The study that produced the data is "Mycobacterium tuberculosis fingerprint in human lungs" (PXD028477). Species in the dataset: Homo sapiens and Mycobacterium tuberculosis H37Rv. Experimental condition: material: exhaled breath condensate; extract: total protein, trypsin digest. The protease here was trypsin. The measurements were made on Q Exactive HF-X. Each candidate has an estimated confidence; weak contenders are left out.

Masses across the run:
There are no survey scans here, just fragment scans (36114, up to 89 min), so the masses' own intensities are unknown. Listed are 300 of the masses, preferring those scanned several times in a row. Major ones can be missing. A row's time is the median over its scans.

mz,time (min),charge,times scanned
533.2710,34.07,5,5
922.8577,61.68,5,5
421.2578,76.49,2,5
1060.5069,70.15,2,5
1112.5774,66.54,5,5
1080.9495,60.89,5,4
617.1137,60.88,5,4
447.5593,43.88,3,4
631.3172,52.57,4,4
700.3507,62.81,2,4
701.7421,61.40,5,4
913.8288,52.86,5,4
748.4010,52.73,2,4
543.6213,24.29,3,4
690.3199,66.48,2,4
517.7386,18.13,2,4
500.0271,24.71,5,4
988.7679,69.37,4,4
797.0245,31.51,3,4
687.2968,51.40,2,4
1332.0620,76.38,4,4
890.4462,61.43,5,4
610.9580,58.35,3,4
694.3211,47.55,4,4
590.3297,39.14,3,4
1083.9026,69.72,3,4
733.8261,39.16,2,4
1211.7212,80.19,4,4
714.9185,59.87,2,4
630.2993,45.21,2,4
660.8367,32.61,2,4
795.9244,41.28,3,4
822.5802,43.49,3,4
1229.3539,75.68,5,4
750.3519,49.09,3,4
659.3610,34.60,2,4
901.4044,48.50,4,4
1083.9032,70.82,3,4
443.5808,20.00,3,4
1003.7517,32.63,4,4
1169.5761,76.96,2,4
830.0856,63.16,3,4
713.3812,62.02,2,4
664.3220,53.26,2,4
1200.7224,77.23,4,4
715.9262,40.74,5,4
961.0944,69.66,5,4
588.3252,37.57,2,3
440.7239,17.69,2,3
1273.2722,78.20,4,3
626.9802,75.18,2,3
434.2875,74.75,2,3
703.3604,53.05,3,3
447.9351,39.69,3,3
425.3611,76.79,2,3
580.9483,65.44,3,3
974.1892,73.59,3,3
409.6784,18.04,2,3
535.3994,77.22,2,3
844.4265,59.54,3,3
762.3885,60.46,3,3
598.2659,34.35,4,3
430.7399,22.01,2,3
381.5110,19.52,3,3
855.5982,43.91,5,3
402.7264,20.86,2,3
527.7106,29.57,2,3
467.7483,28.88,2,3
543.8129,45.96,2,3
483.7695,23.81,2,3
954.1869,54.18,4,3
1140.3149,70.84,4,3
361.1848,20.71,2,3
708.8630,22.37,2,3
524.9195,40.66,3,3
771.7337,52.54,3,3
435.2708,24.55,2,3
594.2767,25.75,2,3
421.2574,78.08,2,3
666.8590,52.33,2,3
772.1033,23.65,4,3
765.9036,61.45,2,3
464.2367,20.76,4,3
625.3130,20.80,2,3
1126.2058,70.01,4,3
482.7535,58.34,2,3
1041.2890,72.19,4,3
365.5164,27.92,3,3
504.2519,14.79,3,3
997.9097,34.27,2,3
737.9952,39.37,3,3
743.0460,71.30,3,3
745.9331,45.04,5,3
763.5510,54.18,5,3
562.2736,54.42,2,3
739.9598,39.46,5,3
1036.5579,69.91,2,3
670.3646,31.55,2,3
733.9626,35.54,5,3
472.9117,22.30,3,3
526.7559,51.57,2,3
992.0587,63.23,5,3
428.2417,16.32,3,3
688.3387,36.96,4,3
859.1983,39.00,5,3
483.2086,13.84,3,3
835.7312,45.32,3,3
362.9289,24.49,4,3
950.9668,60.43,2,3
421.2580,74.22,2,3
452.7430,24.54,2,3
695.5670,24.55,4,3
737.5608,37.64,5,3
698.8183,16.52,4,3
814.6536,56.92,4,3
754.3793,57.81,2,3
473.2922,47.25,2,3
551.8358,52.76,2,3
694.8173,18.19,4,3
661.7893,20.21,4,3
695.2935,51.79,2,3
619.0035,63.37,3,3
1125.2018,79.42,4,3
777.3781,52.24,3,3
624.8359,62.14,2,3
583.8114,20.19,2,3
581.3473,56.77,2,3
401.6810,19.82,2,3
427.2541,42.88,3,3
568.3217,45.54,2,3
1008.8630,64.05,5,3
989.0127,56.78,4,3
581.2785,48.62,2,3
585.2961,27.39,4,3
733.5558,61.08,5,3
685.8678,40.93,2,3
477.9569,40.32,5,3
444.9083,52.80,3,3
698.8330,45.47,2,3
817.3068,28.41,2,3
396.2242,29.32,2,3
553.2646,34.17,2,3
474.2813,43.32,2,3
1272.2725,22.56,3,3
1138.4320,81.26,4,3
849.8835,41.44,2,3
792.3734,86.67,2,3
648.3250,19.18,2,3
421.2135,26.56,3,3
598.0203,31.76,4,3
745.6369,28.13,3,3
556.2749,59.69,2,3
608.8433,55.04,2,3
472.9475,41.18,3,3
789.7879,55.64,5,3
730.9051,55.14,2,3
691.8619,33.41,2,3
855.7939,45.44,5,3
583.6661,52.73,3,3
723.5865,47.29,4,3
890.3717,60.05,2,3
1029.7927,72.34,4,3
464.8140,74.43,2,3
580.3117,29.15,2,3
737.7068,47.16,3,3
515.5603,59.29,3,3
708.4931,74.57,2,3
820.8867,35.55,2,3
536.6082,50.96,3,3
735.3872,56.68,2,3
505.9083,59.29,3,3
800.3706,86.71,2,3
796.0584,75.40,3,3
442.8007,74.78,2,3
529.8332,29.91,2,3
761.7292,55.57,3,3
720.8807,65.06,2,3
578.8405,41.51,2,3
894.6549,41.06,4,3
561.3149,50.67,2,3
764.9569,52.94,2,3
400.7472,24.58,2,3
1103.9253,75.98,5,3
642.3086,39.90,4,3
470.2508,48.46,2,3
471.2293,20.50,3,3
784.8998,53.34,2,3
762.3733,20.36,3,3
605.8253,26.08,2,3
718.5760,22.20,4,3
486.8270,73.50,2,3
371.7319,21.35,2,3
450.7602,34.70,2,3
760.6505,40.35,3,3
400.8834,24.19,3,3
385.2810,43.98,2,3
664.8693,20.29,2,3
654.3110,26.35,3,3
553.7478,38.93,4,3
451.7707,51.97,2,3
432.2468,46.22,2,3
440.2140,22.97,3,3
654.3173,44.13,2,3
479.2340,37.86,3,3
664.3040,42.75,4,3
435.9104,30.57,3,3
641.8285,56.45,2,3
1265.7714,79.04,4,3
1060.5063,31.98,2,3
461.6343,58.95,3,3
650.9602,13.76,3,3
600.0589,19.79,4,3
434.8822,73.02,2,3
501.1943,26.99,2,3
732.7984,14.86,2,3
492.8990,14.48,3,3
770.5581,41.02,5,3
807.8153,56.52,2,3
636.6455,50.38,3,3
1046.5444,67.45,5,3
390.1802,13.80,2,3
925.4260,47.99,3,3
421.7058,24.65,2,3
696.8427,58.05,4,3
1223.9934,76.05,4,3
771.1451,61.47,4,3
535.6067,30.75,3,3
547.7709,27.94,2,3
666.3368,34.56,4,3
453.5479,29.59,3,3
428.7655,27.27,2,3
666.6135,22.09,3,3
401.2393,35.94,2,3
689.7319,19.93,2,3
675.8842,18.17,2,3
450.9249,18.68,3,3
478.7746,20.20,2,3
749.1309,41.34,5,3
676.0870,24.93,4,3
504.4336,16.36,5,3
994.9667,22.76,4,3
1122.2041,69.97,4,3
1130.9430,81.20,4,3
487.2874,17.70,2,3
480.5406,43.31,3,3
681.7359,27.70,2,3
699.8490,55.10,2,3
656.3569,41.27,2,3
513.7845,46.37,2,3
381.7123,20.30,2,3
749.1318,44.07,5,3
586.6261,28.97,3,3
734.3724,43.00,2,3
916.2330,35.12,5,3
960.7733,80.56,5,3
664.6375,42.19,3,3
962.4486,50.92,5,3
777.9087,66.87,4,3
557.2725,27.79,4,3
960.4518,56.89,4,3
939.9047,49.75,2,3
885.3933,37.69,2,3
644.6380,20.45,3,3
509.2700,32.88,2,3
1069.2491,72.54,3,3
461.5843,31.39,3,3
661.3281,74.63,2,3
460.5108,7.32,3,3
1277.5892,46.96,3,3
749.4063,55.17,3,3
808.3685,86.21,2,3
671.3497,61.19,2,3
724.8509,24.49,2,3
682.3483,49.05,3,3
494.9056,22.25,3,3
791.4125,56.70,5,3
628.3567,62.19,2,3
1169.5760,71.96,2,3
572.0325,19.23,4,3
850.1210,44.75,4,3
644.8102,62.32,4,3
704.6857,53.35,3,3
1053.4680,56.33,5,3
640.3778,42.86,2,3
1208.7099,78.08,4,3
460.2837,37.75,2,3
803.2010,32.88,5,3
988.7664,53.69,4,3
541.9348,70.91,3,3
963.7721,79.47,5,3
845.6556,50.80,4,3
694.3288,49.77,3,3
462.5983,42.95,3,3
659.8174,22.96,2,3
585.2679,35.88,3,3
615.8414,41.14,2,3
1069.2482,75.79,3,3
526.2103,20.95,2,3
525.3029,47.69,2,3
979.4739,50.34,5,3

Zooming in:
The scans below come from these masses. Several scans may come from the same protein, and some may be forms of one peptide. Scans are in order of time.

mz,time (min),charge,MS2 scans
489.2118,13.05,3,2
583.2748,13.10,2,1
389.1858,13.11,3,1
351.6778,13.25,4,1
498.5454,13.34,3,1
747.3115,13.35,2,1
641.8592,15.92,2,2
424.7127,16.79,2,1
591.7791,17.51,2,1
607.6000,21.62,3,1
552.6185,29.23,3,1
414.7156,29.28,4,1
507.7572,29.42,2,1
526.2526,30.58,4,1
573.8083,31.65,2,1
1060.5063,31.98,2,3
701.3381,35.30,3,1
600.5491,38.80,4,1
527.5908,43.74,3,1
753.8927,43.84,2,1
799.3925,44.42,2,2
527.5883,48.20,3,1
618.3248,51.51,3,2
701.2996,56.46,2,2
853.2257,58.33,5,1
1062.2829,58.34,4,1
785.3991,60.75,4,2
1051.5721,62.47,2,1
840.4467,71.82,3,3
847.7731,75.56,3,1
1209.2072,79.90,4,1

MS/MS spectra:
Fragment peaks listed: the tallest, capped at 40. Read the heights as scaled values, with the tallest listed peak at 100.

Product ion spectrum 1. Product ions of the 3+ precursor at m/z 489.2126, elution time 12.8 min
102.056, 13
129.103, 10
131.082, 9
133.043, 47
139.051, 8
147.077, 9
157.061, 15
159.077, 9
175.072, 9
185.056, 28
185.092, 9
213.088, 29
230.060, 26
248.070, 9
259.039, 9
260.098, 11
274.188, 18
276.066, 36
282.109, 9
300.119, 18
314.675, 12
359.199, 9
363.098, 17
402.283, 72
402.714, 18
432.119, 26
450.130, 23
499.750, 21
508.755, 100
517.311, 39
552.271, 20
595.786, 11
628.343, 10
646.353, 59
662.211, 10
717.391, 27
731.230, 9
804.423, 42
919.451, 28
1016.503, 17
Matches:
- C[Carbamidomethyl]DSSPDSAEDVRK 99%
Ion assignments: y9 2+ (508.755) | y3 (402.283) | y5 (646.353) | a1 (133.043) | y7 (804.423) | y4 (517.311) | b2 (276.066) | internal PD (213.088) | y8 (919.451) | y6 (717.391) | b4-H2O (432.119) | b4 (450.130) | y9-H2O 2+ (499.750) | y10 2+ (552.271) | y7 2+ (402.714) | internal SPD (300.119) | y9 (1016.503) | b3 (363.098) | internal SS-H2O (157.061) | immonium E (102.056) | y5-H2O 2+ (314.675) | y11 2+ (595.786) | y5-H2O (628.343) | b6 (662.211) | y1-H2O (129.103) | internal SA-CO (131.082) | internal SP (185.092) | a2 (248.070) | y6 2+ (359.199) | internal SS-CO (147.077) | internal SS (175.072) | internal SPD-H2O (282.109) | b7-H2O (731.230) | internal SA (159.077)

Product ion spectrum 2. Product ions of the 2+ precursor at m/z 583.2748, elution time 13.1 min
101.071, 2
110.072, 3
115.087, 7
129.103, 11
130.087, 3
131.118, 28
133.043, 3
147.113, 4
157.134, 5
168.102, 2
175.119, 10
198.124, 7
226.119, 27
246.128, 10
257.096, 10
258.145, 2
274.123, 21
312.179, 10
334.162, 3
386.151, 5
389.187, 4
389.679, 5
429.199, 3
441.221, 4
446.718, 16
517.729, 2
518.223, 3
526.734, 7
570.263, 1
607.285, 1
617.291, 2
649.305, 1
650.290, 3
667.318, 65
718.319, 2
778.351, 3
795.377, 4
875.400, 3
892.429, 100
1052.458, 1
Matches:
- IC[Carbamidomethyl]PQPEEHR 99%
Ion assignments: y7 (892.429) | y5 (667.318) | internal PQ (226.119) | b2 (274.123) | y7 2+ (446.718) | y2 (312.179) | a2 (246.128) | y1 (175.119) | internal PQ-CO (198.124) | y8 2+ (526.734) | y6-NH3 2+ (389.679) | internal C[Carbamidomethyl]PQ (386.151) | y6-H2O 2+ (389.187) | y6 (795.377) | y3 (441.221) | immonium C(cam) (133.043) | y8-NH3 2+ (518.223) | y5 2+ (334.162) | y5-NH3 (650.290) | y6-NH3 (778.351) | y7-NH3 (875.400) | immonium H (110.072) | y8-H2O 2+ (517.729) | immonium Q (101.071) | internal PQPEEH (718.319) | y4 (570.263) | y8 (1052.458) | y5-H2O (649.305)

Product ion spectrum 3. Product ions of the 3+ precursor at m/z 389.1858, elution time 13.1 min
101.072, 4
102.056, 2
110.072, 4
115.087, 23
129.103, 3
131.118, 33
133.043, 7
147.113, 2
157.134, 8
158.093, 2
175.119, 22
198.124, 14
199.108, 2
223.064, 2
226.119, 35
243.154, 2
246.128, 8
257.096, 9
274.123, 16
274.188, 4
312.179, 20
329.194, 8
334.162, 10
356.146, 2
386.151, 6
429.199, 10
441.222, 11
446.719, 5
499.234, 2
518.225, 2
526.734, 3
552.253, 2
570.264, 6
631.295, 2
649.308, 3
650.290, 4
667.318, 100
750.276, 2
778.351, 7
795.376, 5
The same neutral mass as scan 2, in a different charge state and at about the same time. Recurring here: that scan's y2, y3, y4, y5, y5 2+, y6, y7 2+ and y8 2+.
Matches:
- IC[Carbamidomethyl]PQPEEHR 99%
Ion assignments: y5 (667.318) | internal PQ (226.119) | y1 (175.119) | y2 (312.179) | b2 (274.123) | internal PQ-CO (198.124) | y3 (441.222) | y5 2+ (334.162) | a2 (246.128) | y6-NH3 (778.351) | immonium C(cam) (133.043) | y4 (570.264) | internal C[Carbamidomethyl]PQ (386.151) | y7 2+ (446.719) | y6 (795.376) | immonium Q (101.072) | immonium H (110.072) | y5-NH3 (650.290) | y8 2+ (526.734) | y5-H2O (649.308) | y8-NH3 2+ (518.225) | b4 (499.234) | internal PEE (356.146) | y1-NH3 (158.093) | y4-H2O (552.253) | immonium E (102.056)

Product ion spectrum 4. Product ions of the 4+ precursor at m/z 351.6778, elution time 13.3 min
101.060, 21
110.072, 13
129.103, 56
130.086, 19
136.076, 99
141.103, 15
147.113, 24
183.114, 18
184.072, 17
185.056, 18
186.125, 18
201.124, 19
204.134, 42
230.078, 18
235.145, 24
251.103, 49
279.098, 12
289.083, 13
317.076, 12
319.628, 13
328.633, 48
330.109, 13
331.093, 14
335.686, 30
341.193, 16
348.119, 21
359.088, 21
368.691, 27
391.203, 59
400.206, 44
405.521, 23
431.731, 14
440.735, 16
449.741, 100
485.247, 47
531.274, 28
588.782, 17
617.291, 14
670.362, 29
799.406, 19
Matches:
- INDYVEK[Carbamidomethyl]GSHGK 75%
Ion assignments: y8 2+ (449.741) | immonium Y (136.076) | y7-H2O 2+ (391.203) | y1-H2O (129.103) | internal DY-CO (251.103) | y5 (485.247) | y7 2+ (400.206) | y2 (204.134) | y6 2+ (335.686) | y6 (670.362) | y9 2+ (531.274) | y1 (147.113) | y1-NH3 (130.086) | y7 (799.406) | y2-H2O (186.125) | internal ND (230.078) | y10 2+ (588.782) | y8-H2O 2+ (440.735) | y3 (341.193) | immonium H (110.072) | internal DY (279.098)

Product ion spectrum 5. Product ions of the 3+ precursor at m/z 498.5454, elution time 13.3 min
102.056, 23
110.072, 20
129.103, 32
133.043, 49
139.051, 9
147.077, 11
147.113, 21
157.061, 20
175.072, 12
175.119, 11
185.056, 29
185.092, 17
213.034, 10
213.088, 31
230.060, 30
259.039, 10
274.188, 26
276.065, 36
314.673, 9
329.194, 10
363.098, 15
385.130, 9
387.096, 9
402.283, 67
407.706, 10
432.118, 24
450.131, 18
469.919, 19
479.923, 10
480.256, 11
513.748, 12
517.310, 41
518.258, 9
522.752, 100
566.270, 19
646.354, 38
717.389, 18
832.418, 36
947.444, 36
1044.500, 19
Relative to scan 1, the neutral mass is about 28.00 Da heavier. Shared peaks include that scan's b2, b3, b4, y3, y4, y5 and y6. Moved by the same mass, divided by the ion's charge: scan 1's y7 to 832.418, y8 to 947.444, y9 to 1044.500, y9 2+ to 522.752, y10 2+ to 566.270.
Matches:
- C[Carbamidomethyl]DSSPDS[Formyl]AEDVRK 90%
Ion assignments: y9 2+ (522.752) | y3 (402.283) | a1 (133.043) | y4 (517.310) | y5 (646.354) | y7 (832.418) | b2 (276.065) | y8 (947.444) | y1-H2O (129.103) | internal PD (213.088) | b4-H2O (432.118) | immonium E (102.056) | y1 (147.113) | internal SS-H2O (157.061) | y9 (1044.500) | y10 2+ (566.270) | b4 (450.131) | y6 (717.389) | internal SP (185.092) | b3 (363.098) | internal SS (175.072) | y9-H2O 2+ (513.748) | internal SS-CO (147.077) | y7-H2O 2+ (407.706) | y5-H2O 2+ (314.673)

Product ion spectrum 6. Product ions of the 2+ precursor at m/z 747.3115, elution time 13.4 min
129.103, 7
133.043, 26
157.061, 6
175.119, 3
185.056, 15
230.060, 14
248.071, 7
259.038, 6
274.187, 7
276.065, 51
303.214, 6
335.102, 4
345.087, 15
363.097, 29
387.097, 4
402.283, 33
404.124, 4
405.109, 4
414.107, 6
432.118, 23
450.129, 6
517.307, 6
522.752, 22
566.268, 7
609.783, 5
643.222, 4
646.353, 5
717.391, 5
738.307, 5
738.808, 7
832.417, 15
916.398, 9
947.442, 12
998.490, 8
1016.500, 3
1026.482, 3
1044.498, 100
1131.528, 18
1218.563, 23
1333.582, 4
The same neutral mass as scan 5, in a different charge state and at about the same time. Recurring here: scan 5's y4, y5, y6, y7, y8, y9, y9 2+ and y10 2+.
Matches:
- C[Carbamidomethyl]DSSPDS[Formyl]AEDVRK 90%
Ion assignments: y9 (1044.498) | b2 (276.065) | y3 (402.283) | b3 (363.097) | a1 (133.043) | y11 (1218.563) | b4-H2O (432.118) | y9 2+ (522.752) | y10 (1131.528) | b3-H2O (345.087) | y7 (832.417) | y8 (947.442) | y10 2+ (566.268) | y1-H2O (129.103) | a2 (248.071) | precursor-H2O 2+ 13C (738.808) | y2 (303.214) | y4 (517.307) | b4 (450.129) | precursor-H2O 2+ (738.307) | y11 2+ (609.783) | y5 (646.353) | y6 (717.391) | y12 (1333.582) | internal PDS[Formyl]AED (643.222) | a3 (335.102) | y9-H2O (1026.482)

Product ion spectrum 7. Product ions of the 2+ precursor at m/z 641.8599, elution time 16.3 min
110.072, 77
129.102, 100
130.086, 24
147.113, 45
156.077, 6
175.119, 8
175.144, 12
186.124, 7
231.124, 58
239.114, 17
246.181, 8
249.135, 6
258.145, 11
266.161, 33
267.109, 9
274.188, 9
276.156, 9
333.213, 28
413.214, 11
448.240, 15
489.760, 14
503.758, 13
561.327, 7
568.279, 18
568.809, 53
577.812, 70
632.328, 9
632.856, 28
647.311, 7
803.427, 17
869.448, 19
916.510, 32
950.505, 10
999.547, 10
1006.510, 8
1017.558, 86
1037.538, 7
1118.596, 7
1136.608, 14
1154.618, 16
Matches:
- KHTLNQIDSVK 99%
Ion assignments: y1-H2O (129.102) | y9 (1017.558) | immonium H (110.072) | y10 2+ (577.812) | b10 2+ (568.809) | y1 (147.113) | b2 (266.161) | y8 (916.510) | y3 (333.213) | precursor-H2O 2+ (632.856) | y1-NH3 (130.086) | y7 (803.427) | internal HT (239.114) | y10 (1154.618) | y4 (448.240) | b10 (1136.608) | b8 (950.505) | y9-H2O (999.547) | y2 (246.181) | b9 (1037.538) | b10-H2O (1118.596) | y5 (561.327) | b2-NH3 (249.135)

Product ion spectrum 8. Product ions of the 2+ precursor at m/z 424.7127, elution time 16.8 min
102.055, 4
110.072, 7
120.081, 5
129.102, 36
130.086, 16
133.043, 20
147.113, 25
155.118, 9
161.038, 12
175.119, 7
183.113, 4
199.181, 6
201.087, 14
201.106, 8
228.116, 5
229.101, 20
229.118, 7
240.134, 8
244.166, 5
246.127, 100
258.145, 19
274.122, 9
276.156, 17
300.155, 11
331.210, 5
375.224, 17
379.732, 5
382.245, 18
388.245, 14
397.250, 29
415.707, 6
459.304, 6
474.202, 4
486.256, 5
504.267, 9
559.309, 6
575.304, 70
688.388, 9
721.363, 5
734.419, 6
Matches:
- C[Carbamidomethyl]IAEVEK 99%
Ion assignments: a2 (246.127) | y5 (575.304) | y1-H2O (129.102) | y1 (147.113) | a1 (133.043) | y2-H2O (258.145) | y2 (276.156) | y3 (375.224) | y1-NH3 (130.086) | internal AE (201.087) | internal AEV (300.155) | y6 (688.388) | b2 (274.122) | y4 (504.267) | internal EV (229.118) | precursor-H2O 2+ (415.707) | y4-H2O (486.256) | immonium E (102.055) | b4 (474.202)

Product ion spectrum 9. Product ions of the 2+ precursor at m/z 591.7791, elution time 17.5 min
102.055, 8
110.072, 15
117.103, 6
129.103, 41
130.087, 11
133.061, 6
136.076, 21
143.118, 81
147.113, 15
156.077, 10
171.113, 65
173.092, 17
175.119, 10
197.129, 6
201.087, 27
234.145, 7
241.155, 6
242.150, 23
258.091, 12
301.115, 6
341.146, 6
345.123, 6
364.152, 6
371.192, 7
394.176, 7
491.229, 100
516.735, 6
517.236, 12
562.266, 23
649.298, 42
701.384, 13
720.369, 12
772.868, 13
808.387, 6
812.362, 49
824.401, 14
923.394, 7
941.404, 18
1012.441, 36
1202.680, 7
Matches:
- AVAEYSAPC[Carbamidomethyl]SK 99%
Ion assignments: y4 (491.229) | a2 (143.118) | b2 (171.113) | y7 (812.362) | y6 (649.298) | y1-H2O (129.103) | y9 (1012.441) | internal AE (201.087) | b3 (242.150) | y5 (562.266) | immonium Y (136.076) | y8 (941.404) | internal AE-CO (173.092) | y1 (147.113) | internal PC[Carbamidomethyl] (258.091) | y1-NH3 (130.087) | immonium E (102.055) | y8-H2O (923.394) | y3 (394.176) | y2 (234.145) | b4 (371.192) | internal PC[Carbamidomethyl]S (345.123) | internal AEY (364.152)

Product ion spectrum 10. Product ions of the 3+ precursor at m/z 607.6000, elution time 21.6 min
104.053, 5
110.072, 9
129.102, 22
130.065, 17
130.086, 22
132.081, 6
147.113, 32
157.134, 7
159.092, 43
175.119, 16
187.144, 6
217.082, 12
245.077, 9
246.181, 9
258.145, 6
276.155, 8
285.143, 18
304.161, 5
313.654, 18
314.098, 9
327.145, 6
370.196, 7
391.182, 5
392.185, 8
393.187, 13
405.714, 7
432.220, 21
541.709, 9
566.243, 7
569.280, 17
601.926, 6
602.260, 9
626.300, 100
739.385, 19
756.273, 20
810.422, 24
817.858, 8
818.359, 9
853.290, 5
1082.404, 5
Matches:
- DECM[Oxidation]VKWCAIGHQER 70%
- DECMVKW[Oxidation]CAIGHQER 25%
These differ only in where the modification sits.
Ion assignments (first sequence): y5 (626.300) | immonium W (159.092) | y7 (810.422) | y3 (432.220) | y6 (739.385) | y5 2+ (313.654) | y4 2+ (285.143) | y4 (569.280) | y1 (175.119) | a2 (217.082) | b2 (245.077) | immonium H (110.072) | b9 2+ (541.709) | precursor-NH3 3+ 13C (602.260) | y7 2+ (405.714) | y6 2+ (370.196) | precursor-NH3 3+ (601.926) | y2 (304.161) | immonium M (104.053) | b9 (1082.404)

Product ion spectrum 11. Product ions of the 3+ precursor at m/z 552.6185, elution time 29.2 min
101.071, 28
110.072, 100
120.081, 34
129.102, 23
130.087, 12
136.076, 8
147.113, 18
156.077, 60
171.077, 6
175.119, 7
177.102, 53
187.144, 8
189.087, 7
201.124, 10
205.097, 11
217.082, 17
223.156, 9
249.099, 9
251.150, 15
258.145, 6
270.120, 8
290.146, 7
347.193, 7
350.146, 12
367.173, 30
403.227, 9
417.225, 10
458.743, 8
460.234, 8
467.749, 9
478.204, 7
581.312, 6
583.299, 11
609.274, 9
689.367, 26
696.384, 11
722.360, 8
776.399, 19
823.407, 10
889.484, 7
Matches:
- GFQHLLHTLNQPNH 99%
Ion assignments: immonium H (110.072) | y1 (156.077) | a2 (177.102) | immonium F (120.081) | y3 (367.173) | immonium Q (101.071) | internal HL (251.150) | y3-NH3 (350.146) | b5 (583.299) | b6 (696.384) | b2 (205.097) | b7 2+ (417.225) | y7 (823.407) | internal HL-CO (223.156) | y5 (609.274) | b8 2+ (467.749) | y6 (722.360) | b8-H2O 2+ (458.743) | y2 (270.120) | y4-NH3 (478.204) | b10 2+ (581.312)

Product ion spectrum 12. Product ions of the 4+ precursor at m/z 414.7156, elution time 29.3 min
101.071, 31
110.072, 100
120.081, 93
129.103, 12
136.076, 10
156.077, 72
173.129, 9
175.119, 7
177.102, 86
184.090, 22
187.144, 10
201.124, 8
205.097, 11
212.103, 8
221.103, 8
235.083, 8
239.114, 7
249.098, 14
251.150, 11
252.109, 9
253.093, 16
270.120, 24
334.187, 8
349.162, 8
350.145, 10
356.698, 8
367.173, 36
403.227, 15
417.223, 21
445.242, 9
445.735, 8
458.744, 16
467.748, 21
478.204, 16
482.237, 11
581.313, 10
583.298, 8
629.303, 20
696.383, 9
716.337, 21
The same neutral mass as scan 11, in a different charge state and at about the same time. Shared peaks include scan 11's b5, b6, b7 2+, b8 2+, b10 2+, y1, y2 and y3.
Matches:
- GFQHLLHTLNQPNH 99%
Ion assignments: immonium H (110.072) | immonium F (120.081) | a2 (177.102) | y1 (156.077) | y3 (367.173) | immonium Q (101.071) | y2 (270.120) | y3 2+ (184.090) | b7 2+ (417.223) | b8 2+ (467.748) | y4-NH3 (478.204) | y2-NH3 (253.093) | b8-H2O 2+ (458.744) | internal HL (251.150) | b2 (205.097) | y3-NH3 (350.145) | b10 2+ (581.313) | y2-H2O (252.109) | b6 (696.383) | b5 (583.298) | internal HT-H2O (221.103) | internal PN (212.103) | y3-H2O (349.162) | internal HT (239.114)

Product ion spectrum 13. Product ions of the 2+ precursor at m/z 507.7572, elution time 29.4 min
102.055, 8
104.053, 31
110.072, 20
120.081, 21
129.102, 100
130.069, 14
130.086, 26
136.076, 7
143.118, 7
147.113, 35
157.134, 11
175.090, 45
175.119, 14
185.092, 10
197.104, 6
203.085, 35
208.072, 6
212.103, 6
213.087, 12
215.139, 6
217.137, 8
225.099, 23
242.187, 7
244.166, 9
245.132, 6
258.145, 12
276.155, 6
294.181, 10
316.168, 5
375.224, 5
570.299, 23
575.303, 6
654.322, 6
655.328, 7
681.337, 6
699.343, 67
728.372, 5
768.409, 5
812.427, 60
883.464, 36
Matches:
- MALEN[Ammonia-loss]GGLAR 60%
Ion assignments: y7 (699.343) | y8 (812.427) | a2 (175.090) | y9 (883.464) | b2 (203.085) | immonium M (104.053) | y6 (570.299) | y1 (175.119) | immonium E (102.055) | y7-H2O (681.337) | b3 (316.168)

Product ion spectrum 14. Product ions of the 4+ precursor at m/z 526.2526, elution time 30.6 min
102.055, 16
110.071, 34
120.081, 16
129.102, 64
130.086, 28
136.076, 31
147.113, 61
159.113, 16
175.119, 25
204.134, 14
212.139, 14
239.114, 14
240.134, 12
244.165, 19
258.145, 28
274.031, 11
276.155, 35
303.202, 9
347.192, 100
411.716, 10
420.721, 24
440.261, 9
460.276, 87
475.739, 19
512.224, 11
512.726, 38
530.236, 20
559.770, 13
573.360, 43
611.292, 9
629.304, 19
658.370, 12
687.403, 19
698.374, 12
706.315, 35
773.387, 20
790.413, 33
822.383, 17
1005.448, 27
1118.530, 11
Matches:
- HTFSGVAS[Dehydrated]VESSSGEAFHVGK 5%
- HTFSGVASVES[Dehydrated]SSGEAFHVGK 5%
- HTFSGVASVESS[Dehydrated]SGEAFHVGK 5%
- HTFSGVASVESSS[Dehydrated]GEAFHVGK 5%
These differ only in where the modification sits.
Ion assignments (first sequence): y1-H2O (129.102) | y1 (147.113) | immonium H (110.071) | y1-NH3 (130.086) | b5 (530.236) | b6 (629.304) | immonium E (102.055) | immonium F (120.081) | y2 (204.134) | b2 (239.114) | y6 (658.370) | internal VAS[Dehydrated] (240.134) | b5-H2O (512.224) | y3 (303.202) | b6-H2O (611.292) | y4 (440.261)

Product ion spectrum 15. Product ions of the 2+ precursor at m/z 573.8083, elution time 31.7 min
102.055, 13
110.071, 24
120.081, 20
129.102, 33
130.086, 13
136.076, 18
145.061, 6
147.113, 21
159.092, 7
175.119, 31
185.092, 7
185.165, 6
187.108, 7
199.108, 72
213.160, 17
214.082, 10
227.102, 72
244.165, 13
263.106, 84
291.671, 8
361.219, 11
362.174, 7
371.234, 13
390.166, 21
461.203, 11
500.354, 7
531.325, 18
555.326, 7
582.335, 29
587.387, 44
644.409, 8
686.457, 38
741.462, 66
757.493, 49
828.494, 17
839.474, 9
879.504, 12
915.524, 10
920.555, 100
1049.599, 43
Matches:
- GSSSSPLGISVR 99%
Ion assignments: y7 (741.462) | y1 (175.119) | y5 (531.325) | y8 (828.494) | y7 2+ (371.234) | y3 (361.219) | b3-H2O (214.082) | y9 (915.524) | y6 (644.409) | b2 (145.061)

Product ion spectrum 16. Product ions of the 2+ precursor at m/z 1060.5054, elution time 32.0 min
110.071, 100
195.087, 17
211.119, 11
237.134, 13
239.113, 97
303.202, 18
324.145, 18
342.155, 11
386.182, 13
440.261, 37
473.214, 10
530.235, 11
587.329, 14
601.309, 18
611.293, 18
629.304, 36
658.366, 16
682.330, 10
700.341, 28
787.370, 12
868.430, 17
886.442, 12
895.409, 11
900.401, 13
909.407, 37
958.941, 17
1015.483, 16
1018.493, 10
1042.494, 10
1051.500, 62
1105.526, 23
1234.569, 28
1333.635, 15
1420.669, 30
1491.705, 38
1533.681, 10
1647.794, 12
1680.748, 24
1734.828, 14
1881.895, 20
Matches:
- HTFSGVASVESSSGEAFHVGK 99%
Ion assignments: immonium H (110.071) | b2 (239.113) | precursor-H2O 2+ (1051.500) | y15 (1491.705) | y4 (440.261) | b18 2+ (909.407) | b6 (629.304) | y14 (1420.669) | b7 (700.341) | y12 (1234.569) | b17 (1680.748) | y11 (1105.526) | y19 (1881.895) | a6 (601.309) | b6-H2O (611.293) | y3 (303.202) | b9-H2O (868.430) | b19 2+ (958.941) | b10 (1015.483) | y6 (658.366) | y13 (1333.635) | y5 (587.329) | y18 (1734.828) | b18-H2O 2+ (900.401) | internal HV (237.134) | b3 (386.182) | b9 (886.442) | b8 (787.370) | y17 (1647.794) | b5 (530.235) | a2 (211.119) | y10 (1018.493) | b16 (1533.681) | b4 (473.214) | b7-H2O (682.330)

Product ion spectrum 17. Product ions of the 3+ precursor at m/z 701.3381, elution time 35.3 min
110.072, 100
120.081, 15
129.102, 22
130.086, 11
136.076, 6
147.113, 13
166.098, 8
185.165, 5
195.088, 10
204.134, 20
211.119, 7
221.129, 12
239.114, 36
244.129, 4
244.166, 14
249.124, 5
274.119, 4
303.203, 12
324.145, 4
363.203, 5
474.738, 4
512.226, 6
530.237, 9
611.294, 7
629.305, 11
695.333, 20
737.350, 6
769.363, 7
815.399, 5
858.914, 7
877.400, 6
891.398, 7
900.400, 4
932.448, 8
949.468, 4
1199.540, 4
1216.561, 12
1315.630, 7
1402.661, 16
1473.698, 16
Matches:
- HTFSGVASVES[Dehydrated]SSGEAFHVGK 20%
- HTFSGVASVESS[Dehydrated]SGEAFHVGK 20%
- HTFSGVASVESSS[Dehydrated]GEAFHVGK 20%
- HTFSGVASVE[Dehydrated]SSSGEAFHVGK 15%
These differ only in where the modification sits.
Ion assignments (first sequence): immonium H (110.072) | b2 (239.114) | y1-H2O (129.102) | precursor-H2O 3+ (695.333) | y2 (204.134) | y15 (1473.698) | y14 (1402.661) | immonium F (120.081) | y1 (147.113) | internal TF-CO (221.129) | y3 (303.203) | y12 (1216.561) | b6 (629.305) | y1-NH3 (130.086) | b5 (530.237) | y19 2+ (932.448) | b6-H2O (611.294) | a2 (211.119) | y13 (1315.630) | y18 2+ (858.914) | b8-H2O (769.363) | b18-H2O 2+ (891.398) | y15 2+ (737.350) | b5-H2O (512.226) | internal TF (249.124) | y17 2+ (815.399) | internal SGV (244.129) | b18 2+ (900.400) | y12-NH3 (1199.540)

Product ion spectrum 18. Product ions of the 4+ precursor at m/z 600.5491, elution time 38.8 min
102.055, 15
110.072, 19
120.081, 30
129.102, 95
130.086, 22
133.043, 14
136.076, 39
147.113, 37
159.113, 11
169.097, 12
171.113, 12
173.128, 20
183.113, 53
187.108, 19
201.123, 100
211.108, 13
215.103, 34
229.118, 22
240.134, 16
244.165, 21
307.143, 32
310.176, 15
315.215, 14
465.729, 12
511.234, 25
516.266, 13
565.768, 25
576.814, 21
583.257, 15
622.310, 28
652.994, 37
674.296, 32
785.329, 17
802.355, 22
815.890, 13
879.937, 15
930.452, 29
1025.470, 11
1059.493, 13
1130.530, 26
Matches:
- EVVDPTKC[Carbamidomethyl]NLLAEKQYGFC[Carbamidomethyl]K 99%
Ion assignments: a2 (201.123) | y1-H2O (129.102) | immonium Y (136.076) | y16 3+ (652.994) | y1 (147.113) | internal VD (215.103) | y2 (307.143) | y5 (674.296) | immonium F (120.081) | y7 (930.452) | y10 2+ (622.310) | y9 (1130.530) | y4 (511.234) | y9 2+ (565.768) | b2 (229.118) | y1-NH3 (130.086) | y6 (802.355) | internal VD-CO (187.108) | y6-NH3 (785.329) | b3-H2O (310.176) | y14 2+ (879.937) | a1 (102.055) | immonium C(cam) (133.043) | y8 (1059.493) | y13 2+ (815.890) | b2-H2O (211.108) | y7 2+ (465.729) | b9-H2O (1025.470)

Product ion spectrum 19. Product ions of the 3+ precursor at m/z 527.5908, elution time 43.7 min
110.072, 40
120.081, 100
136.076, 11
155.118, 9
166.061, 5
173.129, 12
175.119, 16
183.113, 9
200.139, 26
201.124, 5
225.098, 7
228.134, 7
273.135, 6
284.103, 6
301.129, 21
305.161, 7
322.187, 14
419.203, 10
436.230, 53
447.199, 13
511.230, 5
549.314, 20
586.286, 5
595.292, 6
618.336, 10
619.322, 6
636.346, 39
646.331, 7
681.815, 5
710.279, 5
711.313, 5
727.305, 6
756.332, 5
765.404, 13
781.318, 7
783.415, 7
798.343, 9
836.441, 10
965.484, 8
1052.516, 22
Matches:
- N[Ammonia-loss]LYHSEAFSINFR 45%
Ion assignments: immonium F (120.081) | y3 (436.230) | immonium H (110.072) | y5 (636.346) | internal IN-CO (200.139) | y9-H2O (1052.516) | internal YH (301.129) | y4 (549.314) | y1 (175.119) | y2 (322.187) | y6-H2O (765.404) | internal SI-CO (173.129) | immonium Y (136.076) | y3-NH3 (419.203) | y7-H2O (836.441) | y5-H2O (618.336) | a2 (183.113) | b7 (798.343) | y8-H2O (965.484) | y6 (783.415) | y2-NH3 (305.161) | internal HS (225.098) | b7-NH3 (781.318) | internal IN (228.134) | b6 (727.305) | internal YH-CO (273.135) | y5-NH3 (619.322) | y10-H2O 2+ (595.292) | internal SI (201.124) | b4 (511.230) | b6-NH3 (710.279)

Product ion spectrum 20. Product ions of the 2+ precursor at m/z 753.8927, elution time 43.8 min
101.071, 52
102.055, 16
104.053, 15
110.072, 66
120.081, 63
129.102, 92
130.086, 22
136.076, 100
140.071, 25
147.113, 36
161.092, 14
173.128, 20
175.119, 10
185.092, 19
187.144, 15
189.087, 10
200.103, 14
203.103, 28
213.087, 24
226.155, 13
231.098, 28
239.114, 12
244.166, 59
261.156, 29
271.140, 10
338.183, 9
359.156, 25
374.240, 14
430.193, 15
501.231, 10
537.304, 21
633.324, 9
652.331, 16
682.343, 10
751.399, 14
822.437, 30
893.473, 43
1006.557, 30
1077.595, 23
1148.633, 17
Matches:
- TEQAALAAVDYINK 99%
Ion assignments: immonium Y (136.076) | y1-H2O (129.102) | immonium Q (101.071) | y8 (893.473) | y1 (147.113) | y9 (1006.557) | y7 (822.437) | y2 (261.156) | b2 (231.098) | a2 (203.103) | b3 (359.156) | b2-H2O (213.087) | y10 (1077.595) | y1-NH3 (130.086) | y4 (537.304) | y11 (1148.633) | immonium E (102.055) | y5 (652.331) | b4 (430.193) | y6 (751.399) | internal QA (200.103) | y3 (374.240) | b5 (501.231) | internal QAA (271.140)

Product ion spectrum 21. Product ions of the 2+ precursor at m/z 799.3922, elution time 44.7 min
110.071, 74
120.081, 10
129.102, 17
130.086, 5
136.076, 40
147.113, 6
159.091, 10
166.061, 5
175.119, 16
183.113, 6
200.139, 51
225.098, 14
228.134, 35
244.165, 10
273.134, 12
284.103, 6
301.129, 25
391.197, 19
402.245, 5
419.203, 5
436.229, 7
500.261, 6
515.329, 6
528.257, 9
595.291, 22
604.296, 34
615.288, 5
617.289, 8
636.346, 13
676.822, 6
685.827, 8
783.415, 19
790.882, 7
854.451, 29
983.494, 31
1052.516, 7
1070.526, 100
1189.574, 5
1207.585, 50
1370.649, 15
Matches:
- NLYHSEAFSINFR 99%
Ion assignments: y9 (1070.526) | immonium H (110.071) | a2 (200.139) | y10 (1207.585) | immonium Y (136.076) | b2 (228.134) | y10 2+ (604.296) | y8 (983.494) | y7 (854.451) | internal YH (301.129) | y10-H2O 2+ (595.291) | b3 (391.197) | y6 (783.415) | y1 (175.119) | y11 (1370.649) | internal HS (225.098) | y5 (636.346) | internal YH-CO (273.134) | immonium F (120.081) | b4 (528.257) | y11 2+ (685.827) | precursor-NH3 2+ (790.882) | y9-H2O (1052.516) | y3 (436.229) | y11-H2O 2+ (676.822) | a4 (500.261) | y10-H2O (1189.574) | y3-NH3 (419.203) | b5 (615.288)

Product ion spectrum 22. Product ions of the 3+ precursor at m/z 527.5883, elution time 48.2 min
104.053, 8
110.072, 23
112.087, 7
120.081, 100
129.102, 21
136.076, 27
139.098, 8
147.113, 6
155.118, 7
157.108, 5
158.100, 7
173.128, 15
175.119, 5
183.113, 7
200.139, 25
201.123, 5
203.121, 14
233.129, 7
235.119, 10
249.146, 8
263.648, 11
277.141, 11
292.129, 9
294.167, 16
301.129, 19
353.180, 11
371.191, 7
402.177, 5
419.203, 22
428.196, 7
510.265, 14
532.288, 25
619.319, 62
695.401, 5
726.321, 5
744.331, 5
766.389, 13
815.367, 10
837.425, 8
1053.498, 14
Against scan 21, this peptide measures about 17.03 Da lighter. Recurring here: that scan's y1. Moved by the same mass: that scan's y3 to 419.203, y5 to 619.319, y6 to 766.389, y7 to 837.425, y9 to 1053.498.
Matches:
- NLYHSEAFSIN[Ammonia-loss]FR 75%
Ion assignments: immonium F (120.081) | y5 (619.319) | immonium Y (136.076) | a2 (200.139) | y4 (532.288) | immonium H (110.072) | y3 (419.203) | internal YH (301.129) | internal SI-CO (173.128) | y9 (1053.498) | y6 (766.389) | b7 (815.367) | y7 (837.425) | immonium R-NH3 (112.087) | internal SI-H2O (183.113) | b6 (744.331) | y1-H2O (157.108) | y1 (175.119) | y3-NH3 (402.177) | internal SI (201.123) | b6-H2O (726.321)

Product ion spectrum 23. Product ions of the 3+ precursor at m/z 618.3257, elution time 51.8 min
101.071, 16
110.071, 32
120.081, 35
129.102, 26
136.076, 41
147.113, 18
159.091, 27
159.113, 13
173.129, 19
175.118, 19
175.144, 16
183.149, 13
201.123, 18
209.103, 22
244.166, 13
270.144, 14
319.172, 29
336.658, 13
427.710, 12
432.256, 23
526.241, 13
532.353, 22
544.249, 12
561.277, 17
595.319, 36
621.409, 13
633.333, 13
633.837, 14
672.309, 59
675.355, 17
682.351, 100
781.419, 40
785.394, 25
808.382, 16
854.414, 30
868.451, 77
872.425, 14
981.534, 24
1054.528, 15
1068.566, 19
Matches:
- AHTSFQISLSVSYIGSR 99%
Ion assignments: y6 (682.351) | y8 (868.451) | b6 (672.309) | immonium Y (136.076) | y7 (781.419) | y5 (595.319) | immonium F (120.081) | immonium H (110.071) | b8-H2O (854.414) | y3 (319.172) | b7 (785.394) | y9 (981.534) | y4 (432.256) | b2 (209.103) | internal IS-CO (173.129) | y1 (175.118) | y10 (1068.566) | internal IS (201.123) | immonium Q (101.071) | b10-H2O (1054.528) | b8 (872.425) | b6 2+ (336.658) | b5-H2O (526.241) | b5 (544.249) | b8-H2O 2+ (427.710)

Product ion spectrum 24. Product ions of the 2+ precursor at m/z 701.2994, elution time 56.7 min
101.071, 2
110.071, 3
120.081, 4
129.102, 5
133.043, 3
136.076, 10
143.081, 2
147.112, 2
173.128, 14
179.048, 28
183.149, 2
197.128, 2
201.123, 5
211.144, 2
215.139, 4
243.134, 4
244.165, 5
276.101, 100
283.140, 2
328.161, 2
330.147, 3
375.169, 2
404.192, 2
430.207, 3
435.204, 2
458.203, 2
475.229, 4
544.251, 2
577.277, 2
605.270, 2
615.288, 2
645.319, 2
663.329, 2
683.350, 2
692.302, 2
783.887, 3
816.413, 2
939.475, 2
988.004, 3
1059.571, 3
Matches:
- AAANFFSASC[Carbamidomethyl]VPC[Carbamidomethyl] 99%
Ion assignments: y2 (276.101) | y1 (179.048) | immonium F (120.081) | b5 (475.229) | immonium C(cam) (133.043) | b2 (143.081) | y3 (375.169) | b5-NH3 (458.203) | b6-NH3 (605.270) | internal VP (197.128) | internal AANF (404.192) | b4 (328.161)

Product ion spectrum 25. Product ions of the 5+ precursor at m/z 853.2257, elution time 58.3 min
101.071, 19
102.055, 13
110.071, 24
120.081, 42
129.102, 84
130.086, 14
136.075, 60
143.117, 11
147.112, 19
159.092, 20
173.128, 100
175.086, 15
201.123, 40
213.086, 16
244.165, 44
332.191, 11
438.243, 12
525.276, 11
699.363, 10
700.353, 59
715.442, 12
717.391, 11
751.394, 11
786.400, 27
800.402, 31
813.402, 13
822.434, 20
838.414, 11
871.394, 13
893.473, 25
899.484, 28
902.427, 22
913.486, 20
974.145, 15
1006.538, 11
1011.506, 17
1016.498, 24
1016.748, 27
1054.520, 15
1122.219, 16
Matches: no peptide assigned

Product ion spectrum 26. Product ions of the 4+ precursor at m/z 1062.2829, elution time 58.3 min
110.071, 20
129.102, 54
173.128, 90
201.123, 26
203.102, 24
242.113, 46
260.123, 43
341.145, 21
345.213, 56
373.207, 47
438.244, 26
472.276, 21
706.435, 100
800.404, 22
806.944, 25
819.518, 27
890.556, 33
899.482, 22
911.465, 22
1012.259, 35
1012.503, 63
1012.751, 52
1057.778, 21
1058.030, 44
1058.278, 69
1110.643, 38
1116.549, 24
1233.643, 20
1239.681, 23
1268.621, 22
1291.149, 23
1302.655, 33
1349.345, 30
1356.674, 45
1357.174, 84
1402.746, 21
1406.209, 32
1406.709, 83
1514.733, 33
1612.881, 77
Matches:
- TVGGKEDVIWELLNHAQEHFGKDKPDNFQLFQSPHGK 60%
Ion assignments: a2 (173.128) | b25-NH3 2+ (1406.709) | precursor-NH3 4+ 13C (1058.278) | y35 4+ 13C (1012.503) | y1-H2O (129.102) | y35 4+ 13C2 (1012.751) | precursor-NH3 4+ (1058.030) | y35 4+ (1012.259) | y11 (1302.655) | y13 (1514.733) | b25-H2O 2+ (1406.209) | y35 3+ (1349.345) | b2 (201.123) | y4 (438.244) | y28 3+ (1116.549) | y7 (800.404) | y32 3+ (1268.621) | b9 (899.482) | b24 3+ (911.465) | precursor-H2O 4+ (1057.778) | immonium H (110.071)

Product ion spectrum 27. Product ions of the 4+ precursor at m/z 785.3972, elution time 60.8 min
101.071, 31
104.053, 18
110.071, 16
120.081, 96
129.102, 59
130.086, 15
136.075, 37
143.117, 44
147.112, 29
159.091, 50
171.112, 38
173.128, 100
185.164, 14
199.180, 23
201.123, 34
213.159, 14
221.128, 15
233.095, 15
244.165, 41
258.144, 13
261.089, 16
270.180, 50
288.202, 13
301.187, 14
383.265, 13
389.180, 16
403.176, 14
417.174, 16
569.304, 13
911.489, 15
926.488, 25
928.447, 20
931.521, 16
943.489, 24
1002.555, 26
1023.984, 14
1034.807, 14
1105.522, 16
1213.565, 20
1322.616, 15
Matches:
- FSWIEVTFENPQVQIHASPEH[Carbamidomethyl]VVMTR 15%
- FSWIEVTFENPQVQIH[Carbamidomethyl]ASPEHVVMTR 15%
These differ only in where the modification sits.
Ion assignments (first sequence): immonium F (120.081) | immonium W (159.091) | immonium Q (101.071) | y16 2+ (943.489) | immonium M (104.053) | immonium H (110.071) | b3-H2O (403.176)

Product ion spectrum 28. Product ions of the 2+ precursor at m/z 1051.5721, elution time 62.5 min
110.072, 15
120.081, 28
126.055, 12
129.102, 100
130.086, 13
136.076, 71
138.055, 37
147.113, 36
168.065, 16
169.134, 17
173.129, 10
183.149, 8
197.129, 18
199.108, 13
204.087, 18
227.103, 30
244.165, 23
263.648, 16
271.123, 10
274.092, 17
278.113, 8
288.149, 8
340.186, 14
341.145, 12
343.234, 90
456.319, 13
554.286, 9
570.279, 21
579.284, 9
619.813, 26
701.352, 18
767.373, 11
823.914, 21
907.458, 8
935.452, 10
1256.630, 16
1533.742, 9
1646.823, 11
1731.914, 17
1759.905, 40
Matches:
- MRPEAELSAATVYNLLPVK 90%
Ion assignments: y1-H2O (129.102) | y3 (343.234) | immonium Y (136.076) | b16 (1759.905) | y1 (147.113) | internal PE (227.103) | b12-H2O 2+ (619.813) | b15 2+ (823.914) | b11-H2O 2+ (570.279) | b13-H2O 2+ (701.352) | internal PV (197.129) | internal PV-CO (169.134) | a16 (1731.914) | b12 (1256.630) | y1-NH3 (130.086) | internal PE-CO (199.108) | y4 (456.319) | b14 2+ (767.373) | b15 (1646.823) | b2-NH3 (271.123) | b11 2+ (579.284) | b14 (1533.742) | internal YN (278.113) | b2 (288.149)

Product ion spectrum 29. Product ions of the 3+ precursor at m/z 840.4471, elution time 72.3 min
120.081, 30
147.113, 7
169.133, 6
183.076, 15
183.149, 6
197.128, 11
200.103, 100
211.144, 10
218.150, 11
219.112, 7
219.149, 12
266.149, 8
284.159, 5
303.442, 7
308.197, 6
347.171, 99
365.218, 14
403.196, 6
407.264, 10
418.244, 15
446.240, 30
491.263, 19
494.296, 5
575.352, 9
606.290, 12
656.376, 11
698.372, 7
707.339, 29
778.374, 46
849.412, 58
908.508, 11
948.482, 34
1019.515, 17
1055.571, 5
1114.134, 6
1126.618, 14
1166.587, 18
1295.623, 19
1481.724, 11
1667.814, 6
Matches:
- AQFVPLPVSVSVEFAVAATDC[Carbamidomethyl]IAK 99%
Ion assignments: b2 (200.103) | b3 (347.171) | y8 (849.412) | y7 (778.374) | y9 (948.482) | immonium F (120.081) | b4 (446.240) | y6 (707.339) | y4 (491.263) | y12 (1295.623) | y11 (1166.587) | y10 (1019.515) | a4 (418.244) | b2-NH3 (183.076) | y5 (606.290) | y2 (218.150) | y14 (1481.724) | b6 (656.376) | internal VP (197.128) | internal VPLP (407.264) | internal PL (211.144) | internal PVS-H2O (266.149) | internal FA (219.112) | y1 (147.113) | internal PL-CO (183.149) | internal PLP (308.197) | internal VP-CO (169.133) | y16 (1667.814) | internal PLPVS (494.296) | internal PVS (284.159)

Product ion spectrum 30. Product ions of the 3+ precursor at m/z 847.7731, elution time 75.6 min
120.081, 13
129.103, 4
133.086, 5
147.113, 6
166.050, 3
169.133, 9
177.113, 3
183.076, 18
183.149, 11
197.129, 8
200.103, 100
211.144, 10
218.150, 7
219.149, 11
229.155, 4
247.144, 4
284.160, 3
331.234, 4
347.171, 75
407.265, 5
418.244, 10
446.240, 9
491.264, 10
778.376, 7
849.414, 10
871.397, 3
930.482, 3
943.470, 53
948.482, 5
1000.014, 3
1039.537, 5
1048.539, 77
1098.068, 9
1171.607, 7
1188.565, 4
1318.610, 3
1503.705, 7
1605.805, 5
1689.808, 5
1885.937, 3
Matches: none found

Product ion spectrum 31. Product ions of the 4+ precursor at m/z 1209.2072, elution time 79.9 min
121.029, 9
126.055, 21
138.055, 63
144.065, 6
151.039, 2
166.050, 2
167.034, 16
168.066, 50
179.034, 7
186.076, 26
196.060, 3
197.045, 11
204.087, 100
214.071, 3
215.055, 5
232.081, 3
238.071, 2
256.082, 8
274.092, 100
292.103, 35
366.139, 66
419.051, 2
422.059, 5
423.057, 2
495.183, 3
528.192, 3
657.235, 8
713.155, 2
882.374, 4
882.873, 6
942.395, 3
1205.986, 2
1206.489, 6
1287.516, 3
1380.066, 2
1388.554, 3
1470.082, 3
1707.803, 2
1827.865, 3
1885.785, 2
Matches: none found

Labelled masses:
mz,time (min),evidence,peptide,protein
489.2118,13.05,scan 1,C[Carbamidomethyl]DSSPDSAEDVRK,-
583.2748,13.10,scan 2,IC[Carbamidomethyl]PQPEEHR,-
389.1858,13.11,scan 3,IC[Carbamidomethyl]PQPEEHR,-
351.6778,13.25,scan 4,INDYVEK[Carbamidomethyl]GSHGK (uncertain),-
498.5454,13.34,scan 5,C[Carbamidomethyl]DSSPDS[Formyl]AEDVRK,-
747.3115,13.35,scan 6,C[Carbamidomethyl]DSSPDS[Formyl]AEDVRK,-
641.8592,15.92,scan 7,KHTLNQIDSVK,-
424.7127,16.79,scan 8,C[Carbamidomethyl]IAEVEK,-
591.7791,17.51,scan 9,AVAEYSAPC[Carbamidomethyl]SK,-
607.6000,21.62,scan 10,DECM[Oxidation]VKWCAIGHQER (site uncertain),-
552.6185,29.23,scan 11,GFQHLLHTLNQPNH,-
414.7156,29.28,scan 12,GFQHLLHTLNQPNH,-
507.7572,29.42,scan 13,MALEN[Ammonia-loss]GGLAR (uncertain),-
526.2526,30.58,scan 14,HTFSGVAS[Dehydrated]VESSSGEAFHVGK (only a guess),-
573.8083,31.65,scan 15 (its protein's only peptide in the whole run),GSSSSPLGISVR,CBLN4 (rests on one peptide)
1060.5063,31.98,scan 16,HTFSGVASVESSSGEAFHVGK,-
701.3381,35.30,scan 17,HTFSGVASVES[Dehydrated]SSGEAFHVGK (only a guess),-
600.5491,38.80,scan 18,EVVDPTKC[Carbamidomethyl]NLLAEKQYGFC[Carbamidomethyl]K,-
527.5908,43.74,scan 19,N[Ammonia-loss]LYHSEAFSINFR (only a guess),-
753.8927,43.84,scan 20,TEQAALAAVDYINK,-
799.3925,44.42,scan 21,NLYHSEAFSINFR,-
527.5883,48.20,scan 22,NLYHSEAFSIN[Ammonia-loss]FR (uncertain),-
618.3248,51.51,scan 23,AHTSFQISLSVSYIGSR,-
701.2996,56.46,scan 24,AAANFFSASC[Carbamidomethyl]VPC[Carbamidomethyl],-
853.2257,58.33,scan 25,no label,-
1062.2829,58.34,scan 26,TVGGKEDVIWELLNHAQEHFGKDKPDNFQLFQSPHGK (uncertain),-
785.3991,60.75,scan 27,FSWIEVTFENPQVQIHASPEH[Carbamidomethyl]VVMTR (only a guess),-
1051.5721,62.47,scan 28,MRPEAELSAATVYNLLPVK,-
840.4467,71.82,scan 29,AQFVPLPVSVSVEFAVAATDC[Carbamidomethyl]IAK,-
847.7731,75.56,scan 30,no label,-
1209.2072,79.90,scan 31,no label,-